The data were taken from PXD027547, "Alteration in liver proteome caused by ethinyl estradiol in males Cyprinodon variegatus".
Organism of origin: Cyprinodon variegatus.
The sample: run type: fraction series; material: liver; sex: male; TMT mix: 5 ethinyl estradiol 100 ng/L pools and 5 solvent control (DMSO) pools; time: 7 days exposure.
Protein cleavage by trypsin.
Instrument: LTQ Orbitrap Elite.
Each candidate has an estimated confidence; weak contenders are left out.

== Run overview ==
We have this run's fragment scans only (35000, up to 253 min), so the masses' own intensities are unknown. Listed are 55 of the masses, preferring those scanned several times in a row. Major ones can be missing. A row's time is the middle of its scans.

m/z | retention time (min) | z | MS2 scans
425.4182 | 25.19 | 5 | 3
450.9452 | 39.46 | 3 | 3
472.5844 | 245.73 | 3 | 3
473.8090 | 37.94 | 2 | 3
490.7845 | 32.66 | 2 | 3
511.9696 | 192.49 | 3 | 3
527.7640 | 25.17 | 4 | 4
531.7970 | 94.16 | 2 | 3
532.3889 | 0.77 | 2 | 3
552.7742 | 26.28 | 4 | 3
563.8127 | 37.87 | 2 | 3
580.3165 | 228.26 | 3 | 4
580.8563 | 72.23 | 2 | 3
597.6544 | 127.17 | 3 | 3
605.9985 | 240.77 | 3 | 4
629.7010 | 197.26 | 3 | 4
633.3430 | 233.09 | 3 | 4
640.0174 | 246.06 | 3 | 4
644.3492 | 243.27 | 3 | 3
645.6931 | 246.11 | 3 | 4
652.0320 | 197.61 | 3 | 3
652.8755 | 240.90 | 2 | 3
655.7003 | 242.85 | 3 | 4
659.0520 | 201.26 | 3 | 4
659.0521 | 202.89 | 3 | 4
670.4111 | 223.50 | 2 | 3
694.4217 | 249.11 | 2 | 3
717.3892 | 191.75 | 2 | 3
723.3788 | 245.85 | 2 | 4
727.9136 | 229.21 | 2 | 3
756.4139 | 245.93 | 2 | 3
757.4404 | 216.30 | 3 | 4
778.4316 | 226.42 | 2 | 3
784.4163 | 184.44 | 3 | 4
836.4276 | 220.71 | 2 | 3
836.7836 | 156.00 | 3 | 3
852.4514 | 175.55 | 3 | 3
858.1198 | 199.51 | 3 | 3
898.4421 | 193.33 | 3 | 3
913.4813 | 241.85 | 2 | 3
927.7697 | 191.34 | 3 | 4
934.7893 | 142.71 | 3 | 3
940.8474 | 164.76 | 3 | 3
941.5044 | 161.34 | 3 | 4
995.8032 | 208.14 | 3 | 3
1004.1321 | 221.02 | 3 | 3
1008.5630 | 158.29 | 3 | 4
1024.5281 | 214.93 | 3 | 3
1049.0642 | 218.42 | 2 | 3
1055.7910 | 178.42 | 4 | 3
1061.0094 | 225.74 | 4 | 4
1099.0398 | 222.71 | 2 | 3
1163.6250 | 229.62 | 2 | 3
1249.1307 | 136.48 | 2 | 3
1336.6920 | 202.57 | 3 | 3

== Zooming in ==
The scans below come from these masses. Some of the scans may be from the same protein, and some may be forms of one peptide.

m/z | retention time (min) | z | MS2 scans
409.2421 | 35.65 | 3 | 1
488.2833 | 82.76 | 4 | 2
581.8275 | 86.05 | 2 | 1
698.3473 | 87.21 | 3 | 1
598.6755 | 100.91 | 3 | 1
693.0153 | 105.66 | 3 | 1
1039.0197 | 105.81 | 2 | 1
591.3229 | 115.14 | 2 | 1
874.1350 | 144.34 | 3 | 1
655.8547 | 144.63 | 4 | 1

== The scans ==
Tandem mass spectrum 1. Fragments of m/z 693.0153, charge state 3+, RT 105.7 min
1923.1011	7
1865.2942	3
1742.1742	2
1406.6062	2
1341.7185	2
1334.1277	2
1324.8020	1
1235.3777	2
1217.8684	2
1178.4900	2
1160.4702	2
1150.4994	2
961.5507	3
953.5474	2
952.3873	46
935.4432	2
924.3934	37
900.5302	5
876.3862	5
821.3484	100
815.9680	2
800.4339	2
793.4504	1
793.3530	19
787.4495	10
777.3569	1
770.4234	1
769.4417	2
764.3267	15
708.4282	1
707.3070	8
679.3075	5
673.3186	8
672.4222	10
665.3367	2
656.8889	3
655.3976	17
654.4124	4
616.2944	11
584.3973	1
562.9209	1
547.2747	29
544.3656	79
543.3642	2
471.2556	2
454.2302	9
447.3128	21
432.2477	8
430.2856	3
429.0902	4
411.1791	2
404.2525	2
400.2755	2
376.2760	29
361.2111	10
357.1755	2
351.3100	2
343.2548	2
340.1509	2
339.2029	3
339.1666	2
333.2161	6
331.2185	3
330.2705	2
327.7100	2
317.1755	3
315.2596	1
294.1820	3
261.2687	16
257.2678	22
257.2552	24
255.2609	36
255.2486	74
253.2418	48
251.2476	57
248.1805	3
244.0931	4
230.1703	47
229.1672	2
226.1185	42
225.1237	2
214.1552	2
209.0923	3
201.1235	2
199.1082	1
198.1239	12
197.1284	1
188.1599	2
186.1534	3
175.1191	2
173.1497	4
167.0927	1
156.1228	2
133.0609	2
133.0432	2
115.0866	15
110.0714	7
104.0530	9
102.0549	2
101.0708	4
Assignment: [+229.1629]-MADC[+57.0215]GGMPQIDQPAK[+229.1629] (99%)
Fragment ions: 376.2760 -> y1 | 447.3128 -> y2 | 544.3656 -> y3 | 672.4222 -> y4 | 787.4495 -> y5 | 900.5302 -> y6 | 361.2111 -> b1 | 432.2477 -> b2 | 547.2747 -> b3 | 707.3070 -> b4 | 764.3267 -> b5 | 821.3484 -> b6 | 952.3873 -> b7 | 430.2856 -> y2-NH3 | 654.4124 -> y4-H2O | 655.3976 -> y4-NH3 | 769.4417 -> y5-H2O | 770.4234 -> y5-NH3 | 1160.4702 -> b9-NH3 | 333.2161 -> a1 | 404.2525 -> a2 | 679.3075 -> a4 | 793.3530 -> a6 | 924.3934 -> a7 | 339.2029 -> int. PQI | 357.1755 -> int. QID | 454.2302 -> int. PQID | 101.0708 -> immonium Q | 104.0530 -> immonium M | 133.0432 -> immonium C(cam) | 230.1703 -> whole tag

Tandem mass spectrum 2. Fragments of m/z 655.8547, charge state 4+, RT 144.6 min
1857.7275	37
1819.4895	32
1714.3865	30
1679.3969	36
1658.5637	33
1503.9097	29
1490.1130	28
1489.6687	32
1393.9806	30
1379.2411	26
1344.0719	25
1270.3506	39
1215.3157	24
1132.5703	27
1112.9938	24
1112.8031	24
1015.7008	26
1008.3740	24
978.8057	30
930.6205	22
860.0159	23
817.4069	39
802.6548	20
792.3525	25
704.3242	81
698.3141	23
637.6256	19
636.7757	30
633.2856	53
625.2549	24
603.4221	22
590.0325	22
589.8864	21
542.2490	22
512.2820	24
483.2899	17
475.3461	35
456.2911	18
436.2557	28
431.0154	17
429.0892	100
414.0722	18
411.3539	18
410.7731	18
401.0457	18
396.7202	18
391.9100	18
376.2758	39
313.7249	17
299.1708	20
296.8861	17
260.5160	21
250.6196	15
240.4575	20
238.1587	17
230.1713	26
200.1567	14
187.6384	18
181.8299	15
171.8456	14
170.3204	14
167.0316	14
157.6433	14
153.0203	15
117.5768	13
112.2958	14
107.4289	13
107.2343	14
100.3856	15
Assignment: [+229.1629]-GGC[+57.0215]EAIVDTGTSLITGPASEVK[+229.1629] (90%)
Fragment ions: 376.2758 -> y1 | 475.3461 -> y2 | 633.2856 -> b4 | 704.3242 -> b5 | 817.4069 -> b6 | 230.1713 -> whole tag

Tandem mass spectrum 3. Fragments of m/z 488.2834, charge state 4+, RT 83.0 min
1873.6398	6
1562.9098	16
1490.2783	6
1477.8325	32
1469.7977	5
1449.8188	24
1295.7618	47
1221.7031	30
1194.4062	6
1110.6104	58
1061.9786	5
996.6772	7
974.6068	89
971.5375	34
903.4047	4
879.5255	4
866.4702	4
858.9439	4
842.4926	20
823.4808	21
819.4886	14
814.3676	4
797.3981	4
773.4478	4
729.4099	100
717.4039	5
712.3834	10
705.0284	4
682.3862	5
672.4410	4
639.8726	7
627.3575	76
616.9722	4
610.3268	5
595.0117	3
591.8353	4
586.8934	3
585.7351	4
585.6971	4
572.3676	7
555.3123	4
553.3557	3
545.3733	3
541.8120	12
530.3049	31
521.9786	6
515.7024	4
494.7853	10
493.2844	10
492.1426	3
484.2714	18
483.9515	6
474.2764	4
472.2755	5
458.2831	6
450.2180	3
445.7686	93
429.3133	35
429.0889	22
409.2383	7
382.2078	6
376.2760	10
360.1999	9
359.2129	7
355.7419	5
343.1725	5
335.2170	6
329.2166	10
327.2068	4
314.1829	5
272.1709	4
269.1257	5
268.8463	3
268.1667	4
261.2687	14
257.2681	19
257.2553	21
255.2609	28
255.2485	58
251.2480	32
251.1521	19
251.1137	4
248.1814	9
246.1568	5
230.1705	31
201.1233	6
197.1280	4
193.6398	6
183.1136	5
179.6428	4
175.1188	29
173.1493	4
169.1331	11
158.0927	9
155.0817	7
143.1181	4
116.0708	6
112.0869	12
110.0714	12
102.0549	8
Assignment: [+229.1629]-RDLDIERPVPGINAR (99%)
Fragment ions: 175.1188 -> y1 | 246.1568 -> y2 | 360.1999 -> y3 | 530.3049 -> y5 | 627.3575 -> y6 | 314.1829 -> y6++ | 823.4808 -> y8 | 1221.7031 -> y11 | 1449.8188 -> y13 | 193.6398 -> b1++ | 251.1521 -> b2++ | 729.4099 -> b4 | 842.4926 -> b5 | 971.5375 -> b6 | 474.2764 -> b10+++ | 1477.8325 -> b11 | 493.2844 -> b11+++ | 158.0927 -> y1-NH3 | 343.1725 -> y3-NH3 | 610.3268 -> y6-NH3 | 484.2714 -> b2-NH3 | 712.3834 -> b4-NH3 | 1110.6104 -> b7-NH3 | 555.3123 -> b7-H2O++ | 268.1667 -> int. PGI | 382.2078 -> int. PGIN | 102.0549 -> immonium E | 112.0869 -> immonium R-NH3 | 230.1705 -> whole tag

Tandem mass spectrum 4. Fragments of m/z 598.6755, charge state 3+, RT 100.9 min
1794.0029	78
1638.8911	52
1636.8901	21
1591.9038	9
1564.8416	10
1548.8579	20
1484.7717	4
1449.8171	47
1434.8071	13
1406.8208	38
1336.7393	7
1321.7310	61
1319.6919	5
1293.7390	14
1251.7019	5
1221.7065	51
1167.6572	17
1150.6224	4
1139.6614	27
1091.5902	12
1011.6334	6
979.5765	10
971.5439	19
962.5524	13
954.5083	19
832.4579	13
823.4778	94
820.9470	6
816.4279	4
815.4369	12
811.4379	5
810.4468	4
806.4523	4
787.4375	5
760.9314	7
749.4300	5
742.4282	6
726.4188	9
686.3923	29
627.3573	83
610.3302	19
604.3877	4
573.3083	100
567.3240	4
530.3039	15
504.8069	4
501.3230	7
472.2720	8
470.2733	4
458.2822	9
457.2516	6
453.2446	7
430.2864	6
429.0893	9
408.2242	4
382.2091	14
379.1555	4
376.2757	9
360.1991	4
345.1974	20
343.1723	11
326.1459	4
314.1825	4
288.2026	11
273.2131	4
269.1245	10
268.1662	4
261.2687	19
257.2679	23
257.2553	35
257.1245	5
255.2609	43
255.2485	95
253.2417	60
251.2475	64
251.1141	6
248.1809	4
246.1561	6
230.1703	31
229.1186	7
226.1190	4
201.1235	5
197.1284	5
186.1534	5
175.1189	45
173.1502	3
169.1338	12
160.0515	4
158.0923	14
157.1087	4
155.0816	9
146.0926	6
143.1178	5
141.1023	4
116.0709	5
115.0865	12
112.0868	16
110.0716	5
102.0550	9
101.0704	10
Relative to scan 3, this peptide measures about 156.10 Da lighter. Shared peaks include scan 3's y2, y3, y5, y6, y6++, y8, y11 and y13. Moved by the same mass: that scan's b4 to 573.3083 (b3 here), b5 to 686.3923 (b4 here), b6 to 815.4369 (b5 here), b11 to 1321.7310 (b10 here).
Assignment: [+229.1629]-DLDIERPVPGINAR (99%)
Fragment ions: 175.1189 -> y1 | 246.1561 -> y2 | 360.1991 -> y3 | 530.3039 -> y5 | 627.3573 -> y6 | 314.1825 -> y6++ | 726.4188 -> y7 | 823.4778 -> y8 | 979.5765 -> y9 | 1221.7065 -> y11 | 1336.7393 -> y12 | 1449.8171 -> y13 | 345.1974 -> b1 | 458.2822 -> b2 | 573.3083 -> b3 | 686.3923 -> b4 | 815.4369 -> b5 | 971.5439 -> b6 | 1167.6572 -> b8 | 1321.7310 -> b10 | 1434.8071 -> b11 | 1548.8579 -> b12 | 810.4468 -> b13++ | 157.1087 -> y1-H2O | 158.0923 -> y1-NH3 | 343.1723 -> y3-NH3 | 610.3302 -> y6-NH3 | 806.4523 -> y8-NH3 | 962.5524 -> y9-NH3 | 1091.5902 -> y10-NH3 | 954.5083 -> b6-NH3 | 1150.6224 -> b8-NH3 | 430.2864 -> a2 | 787.4375 -> a5 | 1139.6614 -> a8 | 1293.7390 -> a10 | 1406.8208 -> a11 | 1794.0029 -> p | 155.0816 -> int. PG | 169.1338 -> int. PV-CO | 197.1284 -> int. PV | 201.1235 -> int. LD-CO | 229.1186 -> int. LD | 268.1662 -> int. PGI | 382.2091 -> int. PGIN | 453.2446 -> int. PGINA | 102.0550 -> immonium E | 112.0868 -> immonium R-NH3 | 230.1703 -> whole tag

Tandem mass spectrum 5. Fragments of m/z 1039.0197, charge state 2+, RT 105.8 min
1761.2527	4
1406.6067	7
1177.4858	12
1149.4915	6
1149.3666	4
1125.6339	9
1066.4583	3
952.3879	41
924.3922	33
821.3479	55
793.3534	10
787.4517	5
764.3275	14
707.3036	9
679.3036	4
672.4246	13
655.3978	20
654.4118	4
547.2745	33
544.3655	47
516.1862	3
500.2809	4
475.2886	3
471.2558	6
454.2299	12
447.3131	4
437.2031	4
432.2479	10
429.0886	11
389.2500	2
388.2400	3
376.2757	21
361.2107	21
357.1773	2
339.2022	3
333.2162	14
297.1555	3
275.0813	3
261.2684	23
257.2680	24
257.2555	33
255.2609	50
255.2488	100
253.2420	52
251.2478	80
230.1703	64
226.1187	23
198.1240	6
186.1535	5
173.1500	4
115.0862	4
Same neutral mass as scan 1, in a different charge state and at about the same time. The peaks in common include that scan's b5, b6, b7, y1, y2, y3, y4 and y5.
Assignment: [+229.1629]-MADC[+57.0215]GGMPQIDQPAK[+229.1629] (99%)
Fragment ions: 376.2757 -> y1 | 447.3131 -> y2 | 544.3655 -> y3 | 672.4246 -> y4 | 787.4517 -> y5 | 361.2107 -> b1 | 432.2479 -> b2 | 547.2745 -> b3 | 707.3036 -> b4 | 764.3275 -> b5 | 821.3479 -> b6 | 952.3879 -> b7 | 654.4118 -> y4-H2O | 655.3978 -> y4-NH3 | 333.2162 -> a1 | 793.3534 -> a6 | 924.3922 -> a7 | 275.0813 -> int. C[+57.0215]GG | 297.1555 -> int. QPA | 339.2022 -> int. PQI | 357.1773 -> int. QID | 454.2299 -> int. PQID | 230.1703 -> whole tag

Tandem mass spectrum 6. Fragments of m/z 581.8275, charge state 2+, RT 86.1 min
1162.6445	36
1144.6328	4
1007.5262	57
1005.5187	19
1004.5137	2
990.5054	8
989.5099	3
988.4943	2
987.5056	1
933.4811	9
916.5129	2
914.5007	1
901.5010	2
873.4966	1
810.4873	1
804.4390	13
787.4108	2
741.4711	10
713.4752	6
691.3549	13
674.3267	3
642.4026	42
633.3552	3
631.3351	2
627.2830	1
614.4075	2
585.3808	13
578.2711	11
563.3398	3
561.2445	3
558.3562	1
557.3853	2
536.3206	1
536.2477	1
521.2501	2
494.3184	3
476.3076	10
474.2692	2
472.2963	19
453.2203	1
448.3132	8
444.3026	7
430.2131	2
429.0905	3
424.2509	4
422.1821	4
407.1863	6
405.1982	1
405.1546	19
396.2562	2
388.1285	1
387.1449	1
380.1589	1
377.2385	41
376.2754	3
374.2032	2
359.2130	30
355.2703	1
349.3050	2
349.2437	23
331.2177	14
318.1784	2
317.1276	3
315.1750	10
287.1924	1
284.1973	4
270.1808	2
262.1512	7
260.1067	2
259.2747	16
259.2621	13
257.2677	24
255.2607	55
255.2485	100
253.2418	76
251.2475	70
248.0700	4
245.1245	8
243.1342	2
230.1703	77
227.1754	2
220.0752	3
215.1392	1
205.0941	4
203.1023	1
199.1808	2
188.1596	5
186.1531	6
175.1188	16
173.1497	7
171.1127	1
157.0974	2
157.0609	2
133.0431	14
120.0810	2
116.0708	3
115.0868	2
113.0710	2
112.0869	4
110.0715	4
Assignment: [+229.1629]-EILGVC[+57.0215]SR (99%)
Fragment ions: 175.1188 -> y1 | 262.1512 -> y2 | 422.1821 -> y3 | 521.2501 -> y4 | 578.2711 -> y5 | 691.3549 -> y6 | 804.4390 -> y7 | 359.2130 -> b1 | 472.2963 -> b2 | 585.3808 -> b3 | 642.4026 -> b4 | 741.4711 -> b5 | 901.5010 -> b6 | 245.1245 -> y2-NH3 | 405.1546 -> y3-NH3 | 561.2445 -> y5-NH3 | 674.3267 -> y6-NH3 | 787.4108 -> y7-NH3 | 331.2177 -> a1 | 444.3026 -> a2 | 557.3853 -> a3 | 614.4075 -> a4 | 713.4752 -> a5 | 1162.6445 -> p | 270.1808 -> int. LGV | 284.1973 -> int. ILG | 317.1276 -> int. GVC[+57.0215] | 430.2131 -> int. LGVC[+57.0215] | 112.0869 -> immonium R-NH3 | 133.0431 -> immonium C(cam) | 230.1703 -> whole tag

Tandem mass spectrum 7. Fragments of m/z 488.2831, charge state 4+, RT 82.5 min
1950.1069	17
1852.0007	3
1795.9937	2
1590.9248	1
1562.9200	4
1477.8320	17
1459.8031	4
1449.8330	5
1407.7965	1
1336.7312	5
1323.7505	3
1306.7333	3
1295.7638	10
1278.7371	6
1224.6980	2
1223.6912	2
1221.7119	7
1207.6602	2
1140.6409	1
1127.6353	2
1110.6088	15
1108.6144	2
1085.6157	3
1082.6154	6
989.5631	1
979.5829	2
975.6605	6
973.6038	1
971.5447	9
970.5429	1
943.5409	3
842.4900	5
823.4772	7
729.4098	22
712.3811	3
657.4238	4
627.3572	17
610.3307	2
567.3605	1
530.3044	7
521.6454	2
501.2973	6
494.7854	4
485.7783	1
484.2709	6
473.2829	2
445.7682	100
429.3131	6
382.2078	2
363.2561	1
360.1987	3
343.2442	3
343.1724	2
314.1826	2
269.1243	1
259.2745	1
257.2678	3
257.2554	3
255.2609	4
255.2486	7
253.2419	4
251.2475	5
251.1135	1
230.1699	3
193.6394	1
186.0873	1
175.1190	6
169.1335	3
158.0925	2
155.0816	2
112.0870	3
The same precursor as scan 3 and at about the same time. Recurring here: scan 3's b11, y1, y3, y5, y6, y6++, y8 and y11.
Assignment: [+229.1629]-RDLDIERPVPGINAR (99%)
Fragment ions: 175.1190 -> y1 | 360.1987 -> y3 | 473.2829 -> y4 | 530.3044 -> y5 | 627.3572 -> y6 | 314.1826 -> y6++ | 823.4772 -> y8 | 979.5829 -> y9 | 1108.6144 -> y10 | 1221.7119 -> y11 | 1336.7312 -> y12 | 193.6394 -> b1++ | 501.2973 -> b2 | 729.4098 -> b4 | 842.4900 -> b5 | 971.5447 -> b6 | 1127.6353 -> b7 | 1224.6980 -> b8 | 1323.7505 -> b9 | 1477.8320 -> b11 | 1590.9248 -> b12 | 158.0925 -> y1-NH3 | 343.1724 -> y3-NH3 | 610.3307 -> y6-NH3 | 484.2709 -> b2-NH3 | 712.3811 -> b4-NH3 | 1110.6088 -> b7-NH3 | 1207.6602 -> b8-NH3 | 1306.7333 -> b9-NH3 | 943.5409 -> a6 | 1295.7638 -> a9 | 1449.8330 -> a11 | 1562.9200 -> a12 | 1950.1069 -> p | 155.0816 -> int. PG | 186.0873 -> int. NA | 382.2078 -> int. PGIN | 112.0870 -> immonium R-NH3 | 230.1699 -> whole tag

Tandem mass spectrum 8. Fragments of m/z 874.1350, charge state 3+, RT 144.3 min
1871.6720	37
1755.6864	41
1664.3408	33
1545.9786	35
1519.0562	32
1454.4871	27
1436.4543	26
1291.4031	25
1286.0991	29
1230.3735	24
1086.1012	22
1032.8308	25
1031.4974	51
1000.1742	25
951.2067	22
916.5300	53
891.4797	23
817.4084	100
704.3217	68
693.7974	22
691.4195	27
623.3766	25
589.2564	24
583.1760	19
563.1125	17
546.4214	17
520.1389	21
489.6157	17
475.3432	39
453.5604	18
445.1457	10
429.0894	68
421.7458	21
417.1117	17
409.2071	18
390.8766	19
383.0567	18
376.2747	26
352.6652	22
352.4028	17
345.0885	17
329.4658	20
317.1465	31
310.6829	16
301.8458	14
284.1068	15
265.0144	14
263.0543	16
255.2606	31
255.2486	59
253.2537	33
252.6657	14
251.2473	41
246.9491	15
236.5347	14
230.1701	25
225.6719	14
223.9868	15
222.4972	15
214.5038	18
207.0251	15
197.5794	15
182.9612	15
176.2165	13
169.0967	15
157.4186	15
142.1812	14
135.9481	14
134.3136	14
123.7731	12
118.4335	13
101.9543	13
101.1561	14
Same neutral mass as scan 2, at another charge and at about the same time. The peaks in common include that scan's b5, b6, y1 and y2.
Assignment: [+229.1629]-GGC[+57.0215]EAIVDTGTSLITGPASEVK[+229.1629] (90%)
Fragment ions: 376.2747 -> y1 | 475.3432 -> y2 | 691.4195 -> y4 | 916.5300 -> y7 | 704.3217 -> b5 | 817.4084 -> b6 | 1031.4974 -> b8 | 421.7458 -> y6-NH3++ | 230.1701 -> whole tag

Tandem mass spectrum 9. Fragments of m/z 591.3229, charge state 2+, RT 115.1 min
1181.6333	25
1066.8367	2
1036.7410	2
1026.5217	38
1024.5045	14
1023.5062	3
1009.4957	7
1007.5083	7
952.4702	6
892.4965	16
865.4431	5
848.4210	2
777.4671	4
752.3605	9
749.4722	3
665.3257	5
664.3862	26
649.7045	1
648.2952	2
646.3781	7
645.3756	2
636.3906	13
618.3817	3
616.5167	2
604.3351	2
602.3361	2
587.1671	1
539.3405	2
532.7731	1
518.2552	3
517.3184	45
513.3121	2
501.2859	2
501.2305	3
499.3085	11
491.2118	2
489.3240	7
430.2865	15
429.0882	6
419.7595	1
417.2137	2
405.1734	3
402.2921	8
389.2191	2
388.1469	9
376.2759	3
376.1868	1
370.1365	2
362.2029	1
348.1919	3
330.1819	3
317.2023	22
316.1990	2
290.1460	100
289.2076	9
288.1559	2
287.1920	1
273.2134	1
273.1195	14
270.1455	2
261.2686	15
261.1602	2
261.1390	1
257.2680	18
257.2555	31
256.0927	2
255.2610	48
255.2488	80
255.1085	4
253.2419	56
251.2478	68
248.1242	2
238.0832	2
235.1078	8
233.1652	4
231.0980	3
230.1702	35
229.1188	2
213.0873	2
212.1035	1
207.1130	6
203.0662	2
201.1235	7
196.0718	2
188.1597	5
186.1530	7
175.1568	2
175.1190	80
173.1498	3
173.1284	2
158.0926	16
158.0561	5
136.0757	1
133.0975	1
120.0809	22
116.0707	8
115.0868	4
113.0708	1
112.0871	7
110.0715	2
Assignment: [+229.1629]-SLSFLDDR (99%)
Fragment ions: 175.1190 -> y1 | 290.1460 -> y2 | 405.1734 -> y3 | 518.2552 -> y4 | 665.3257 -> y5 | 752.3605 -> y6 | 865.4431 -> y7 | 317.2023 -> b1 | 430.2865 -> b2 | 517.3184 -> b3 | 664.3862 -> b4 | 777.4671 -> b5 | 892.4965 -> b6 | 158.0926 -> y1-NH3 | 273.1195 -> y2-NH3 | 388.1469 -> y3-NH3 | 501.2305 -> y4-NH3 | 648.2952 -> y5-NH3 | 848.4210 -> y7-NH3 | 499.3085 -> b3-H2O | 646.3781 -> b4-H2O | 289.2076 -> a1 | 402.2921 -> a2 | 489.3240 -> a3 | 636.3906 -> a4 | 749.4722 -> a5 | 1181.6333 -> p | 173.1284 -> int. LS-CO | 201.1235 -> int. LS | 207.1130 -> int. SF-CO | 229.1188 -> int. LD | 233.1652 -> int. FL-CO | 235.1078 -> int. SF | 261.1602 -> int. FL | 330.1819 -> int. LSF-H2O | 348.1919 -> int. LSF | 376.1868 -> int. FLD | 491.2118 -> int. FLDD | 112.0871 -> immonium R-NH3 | 120.0809 -> immonium F | 230.1702 -> whole tag

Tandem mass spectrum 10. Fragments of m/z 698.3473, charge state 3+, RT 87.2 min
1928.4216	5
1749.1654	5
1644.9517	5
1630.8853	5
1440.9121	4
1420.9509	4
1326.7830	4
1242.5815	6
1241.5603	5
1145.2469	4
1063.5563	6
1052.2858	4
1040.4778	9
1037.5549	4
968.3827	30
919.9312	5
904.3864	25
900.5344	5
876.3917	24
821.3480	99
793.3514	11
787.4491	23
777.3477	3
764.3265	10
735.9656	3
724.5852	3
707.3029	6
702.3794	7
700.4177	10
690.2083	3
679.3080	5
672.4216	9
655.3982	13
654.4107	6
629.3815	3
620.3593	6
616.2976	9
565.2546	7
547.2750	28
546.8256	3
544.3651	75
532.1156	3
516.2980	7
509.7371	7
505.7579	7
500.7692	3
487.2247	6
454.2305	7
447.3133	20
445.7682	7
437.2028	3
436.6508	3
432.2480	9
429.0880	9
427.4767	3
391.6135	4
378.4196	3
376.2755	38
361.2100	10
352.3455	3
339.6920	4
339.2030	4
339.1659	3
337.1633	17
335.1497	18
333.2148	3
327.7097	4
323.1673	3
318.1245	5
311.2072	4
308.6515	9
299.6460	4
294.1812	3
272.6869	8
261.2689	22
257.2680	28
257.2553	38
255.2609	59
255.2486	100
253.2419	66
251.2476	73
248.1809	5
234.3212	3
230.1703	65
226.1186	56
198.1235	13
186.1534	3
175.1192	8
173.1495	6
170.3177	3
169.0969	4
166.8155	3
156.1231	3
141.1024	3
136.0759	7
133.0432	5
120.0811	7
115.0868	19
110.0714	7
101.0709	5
Compared with scan 5, this peptide measures about 16.00 Da heavier. The peaks in common include scan 5's b4, b5, b6, y1, y2, y3, y4 and y5. Moved by the same mass: that scan's b7 to 968.3827.
Assignment: [+229.1629]-MADC[+57.0215]GGM[+15.9949]PQIDQPAK[+229.1629] (99%)
Fragment ions: 376.2755 -> y1 | 447.3133 -> y2 | 544.3651 -> y3 | 272.6869 -> y3++ | 672.4216 -> y4 | 787.4491 -> y5 | 900.5344 -> y6 | 361.2100 -> b1 | 432.2480 -> b2 | 547.2750 -> b3 | 707.3029 -> b4 | 764.3265 -> b5 | 821.3480 -> b6 | 968.3827 -> b7 | 654.4107 -> y4-H2O | 655.3982 -> y4-NH3 | 904.3864 -> b7-CH4SO | 1242.5815 -> b10-CH4SO | 333.2148 -> a1 | 679.3080 -> a4 | 793.3514 -> a6 | 339.2030 -> int. PQI | 454.2305 -> int. PQID | 101.0709 -> immonium Q | 133.0432 -> immonium C(cam) | 230.1703 -> whole tag

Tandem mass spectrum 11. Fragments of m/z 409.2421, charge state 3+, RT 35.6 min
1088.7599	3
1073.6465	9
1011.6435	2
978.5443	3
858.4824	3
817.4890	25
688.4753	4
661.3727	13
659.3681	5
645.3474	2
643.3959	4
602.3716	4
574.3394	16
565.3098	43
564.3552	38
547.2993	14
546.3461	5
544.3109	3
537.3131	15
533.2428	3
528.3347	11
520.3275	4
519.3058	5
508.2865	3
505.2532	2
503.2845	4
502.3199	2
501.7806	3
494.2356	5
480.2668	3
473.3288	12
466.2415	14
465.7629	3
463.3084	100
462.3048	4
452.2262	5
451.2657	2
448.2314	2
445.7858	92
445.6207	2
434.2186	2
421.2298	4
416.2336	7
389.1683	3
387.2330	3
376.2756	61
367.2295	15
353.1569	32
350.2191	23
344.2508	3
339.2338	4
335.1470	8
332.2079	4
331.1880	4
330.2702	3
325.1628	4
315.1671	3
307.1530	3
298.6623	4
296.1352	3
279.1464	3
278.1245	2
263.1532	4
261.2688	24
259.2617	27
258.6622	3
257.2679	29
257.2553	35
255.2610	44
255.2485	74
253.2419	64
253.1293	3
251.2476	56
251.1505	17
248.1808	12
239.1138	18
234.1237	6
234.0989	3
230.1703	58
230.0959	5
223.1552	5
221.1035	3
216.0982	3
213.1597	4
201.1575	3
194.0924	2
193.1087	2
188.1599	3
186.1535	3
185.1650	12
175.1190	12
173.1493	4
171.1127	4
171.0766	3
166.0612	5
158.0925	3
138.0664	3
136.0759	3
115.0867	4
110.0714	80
Assignment: VLHTGGPTSK[+229.1629] (99%)
Fragment ions: 376.2756 -> y1 | 463.3084 -> y2 | 564.3552 -> y3 | 213.1597 -> b2 | 350.2191 -> b3 | 451.2657 -> b4 | 508.2865 -> b5 | 565.3098 -> b6 | 223.1552 -> y2-H2O++ | 546.3461 -> y3-H2O | 643.3959 -> y4-H2O | 858.4824 -> y7-H2O | 332.2079 -> b3-H2O | 547.2993 -> b6-H2O | 185.1650 -> a2 | 537.3131 -> a6 | 216.0982 -> int. TGG | 278.1245 -> int. HTG-H2O | 296.1352 -> int. HTG | 353.1569 -> int. HTGG | 110.0714 -> immonium H | 230.1703 -> whole tag

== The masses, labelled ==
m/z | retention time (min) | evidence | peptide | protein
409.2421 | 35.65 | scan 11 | VLHTGGPTSK[+229.1629] | Amine oxidase (A0A3Q2EA73)
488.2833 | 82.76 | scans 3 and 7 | [+229.1629]-RDLDIERPVPGINAR | N-myc downstream regulated 1a (A0A3Q2E1Z3)
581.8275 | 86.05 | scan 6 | [+229.1629]-EILGVC[+57.0215]SR | Amine oxidase (A0A3Q2EA73)
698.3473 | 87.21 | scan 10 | [+229.1629]-MADC[+57.0215]GGM[+15.9949]PQIDQPAK[+229.1629] | N-myc downstream regulated 1a (A0A3Q2E1Z3)
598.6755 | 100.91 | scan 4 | [+229.1629]-DLDIERPVPGINAR | N-myc downstream regulated 1a (A0A3Q2E1Z3)
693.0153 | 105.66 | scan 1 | [+229.1629]-MADC[+57.0215]GGMPQIDQPAK[+229.1629] | N-myc downstream regulated 1a (A0A3Q2E1Z3)
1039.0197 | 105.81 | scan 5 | [+229.1629]-MADC[+57.0215]GGMPQIDQPAK[+229.1629] | N-myc downstream regulated 1a (A0A3Q2E1Z3)
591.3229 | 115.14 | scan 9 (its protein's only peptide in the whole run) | [+229.1629]-SLSFLDDR | Glucosamine (N-acetyl)-6-sulfatase (Sanfilippo disease IIID), b (A0A3Q2DRH2) (rests on one peptide)
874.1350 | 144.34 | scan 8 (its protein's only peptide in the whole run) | [+229.1629]-GGC[+57.0215]EAIVDTGTSLITGPASEVK[+229.1629] | Cathepsin D (A0A3Q2FFT0) (rests on one peptide)
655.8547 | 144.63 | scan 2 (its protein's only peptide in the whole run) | [+229.1629]-GGC[+57.0215]EAIVDTGTSLITGPASEVK[+229.1629] | Cathepsin D (A0A3Q2FFT0) (rests on one peptide)

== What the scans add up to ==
- Scans 1, 3, 4, 5, 7 and 10: 3 peptides of N-myc downstream regulated 1a (A0A3Q2E1Z3). These scans cover residues 232-246 and 283-297 of its 388 residues.
- Scans 6 and 11: 2 peptides of Amine oxidase (A0A3Q2EA73). These scans cover residues 95-104 and 171-178 of its 533 residues.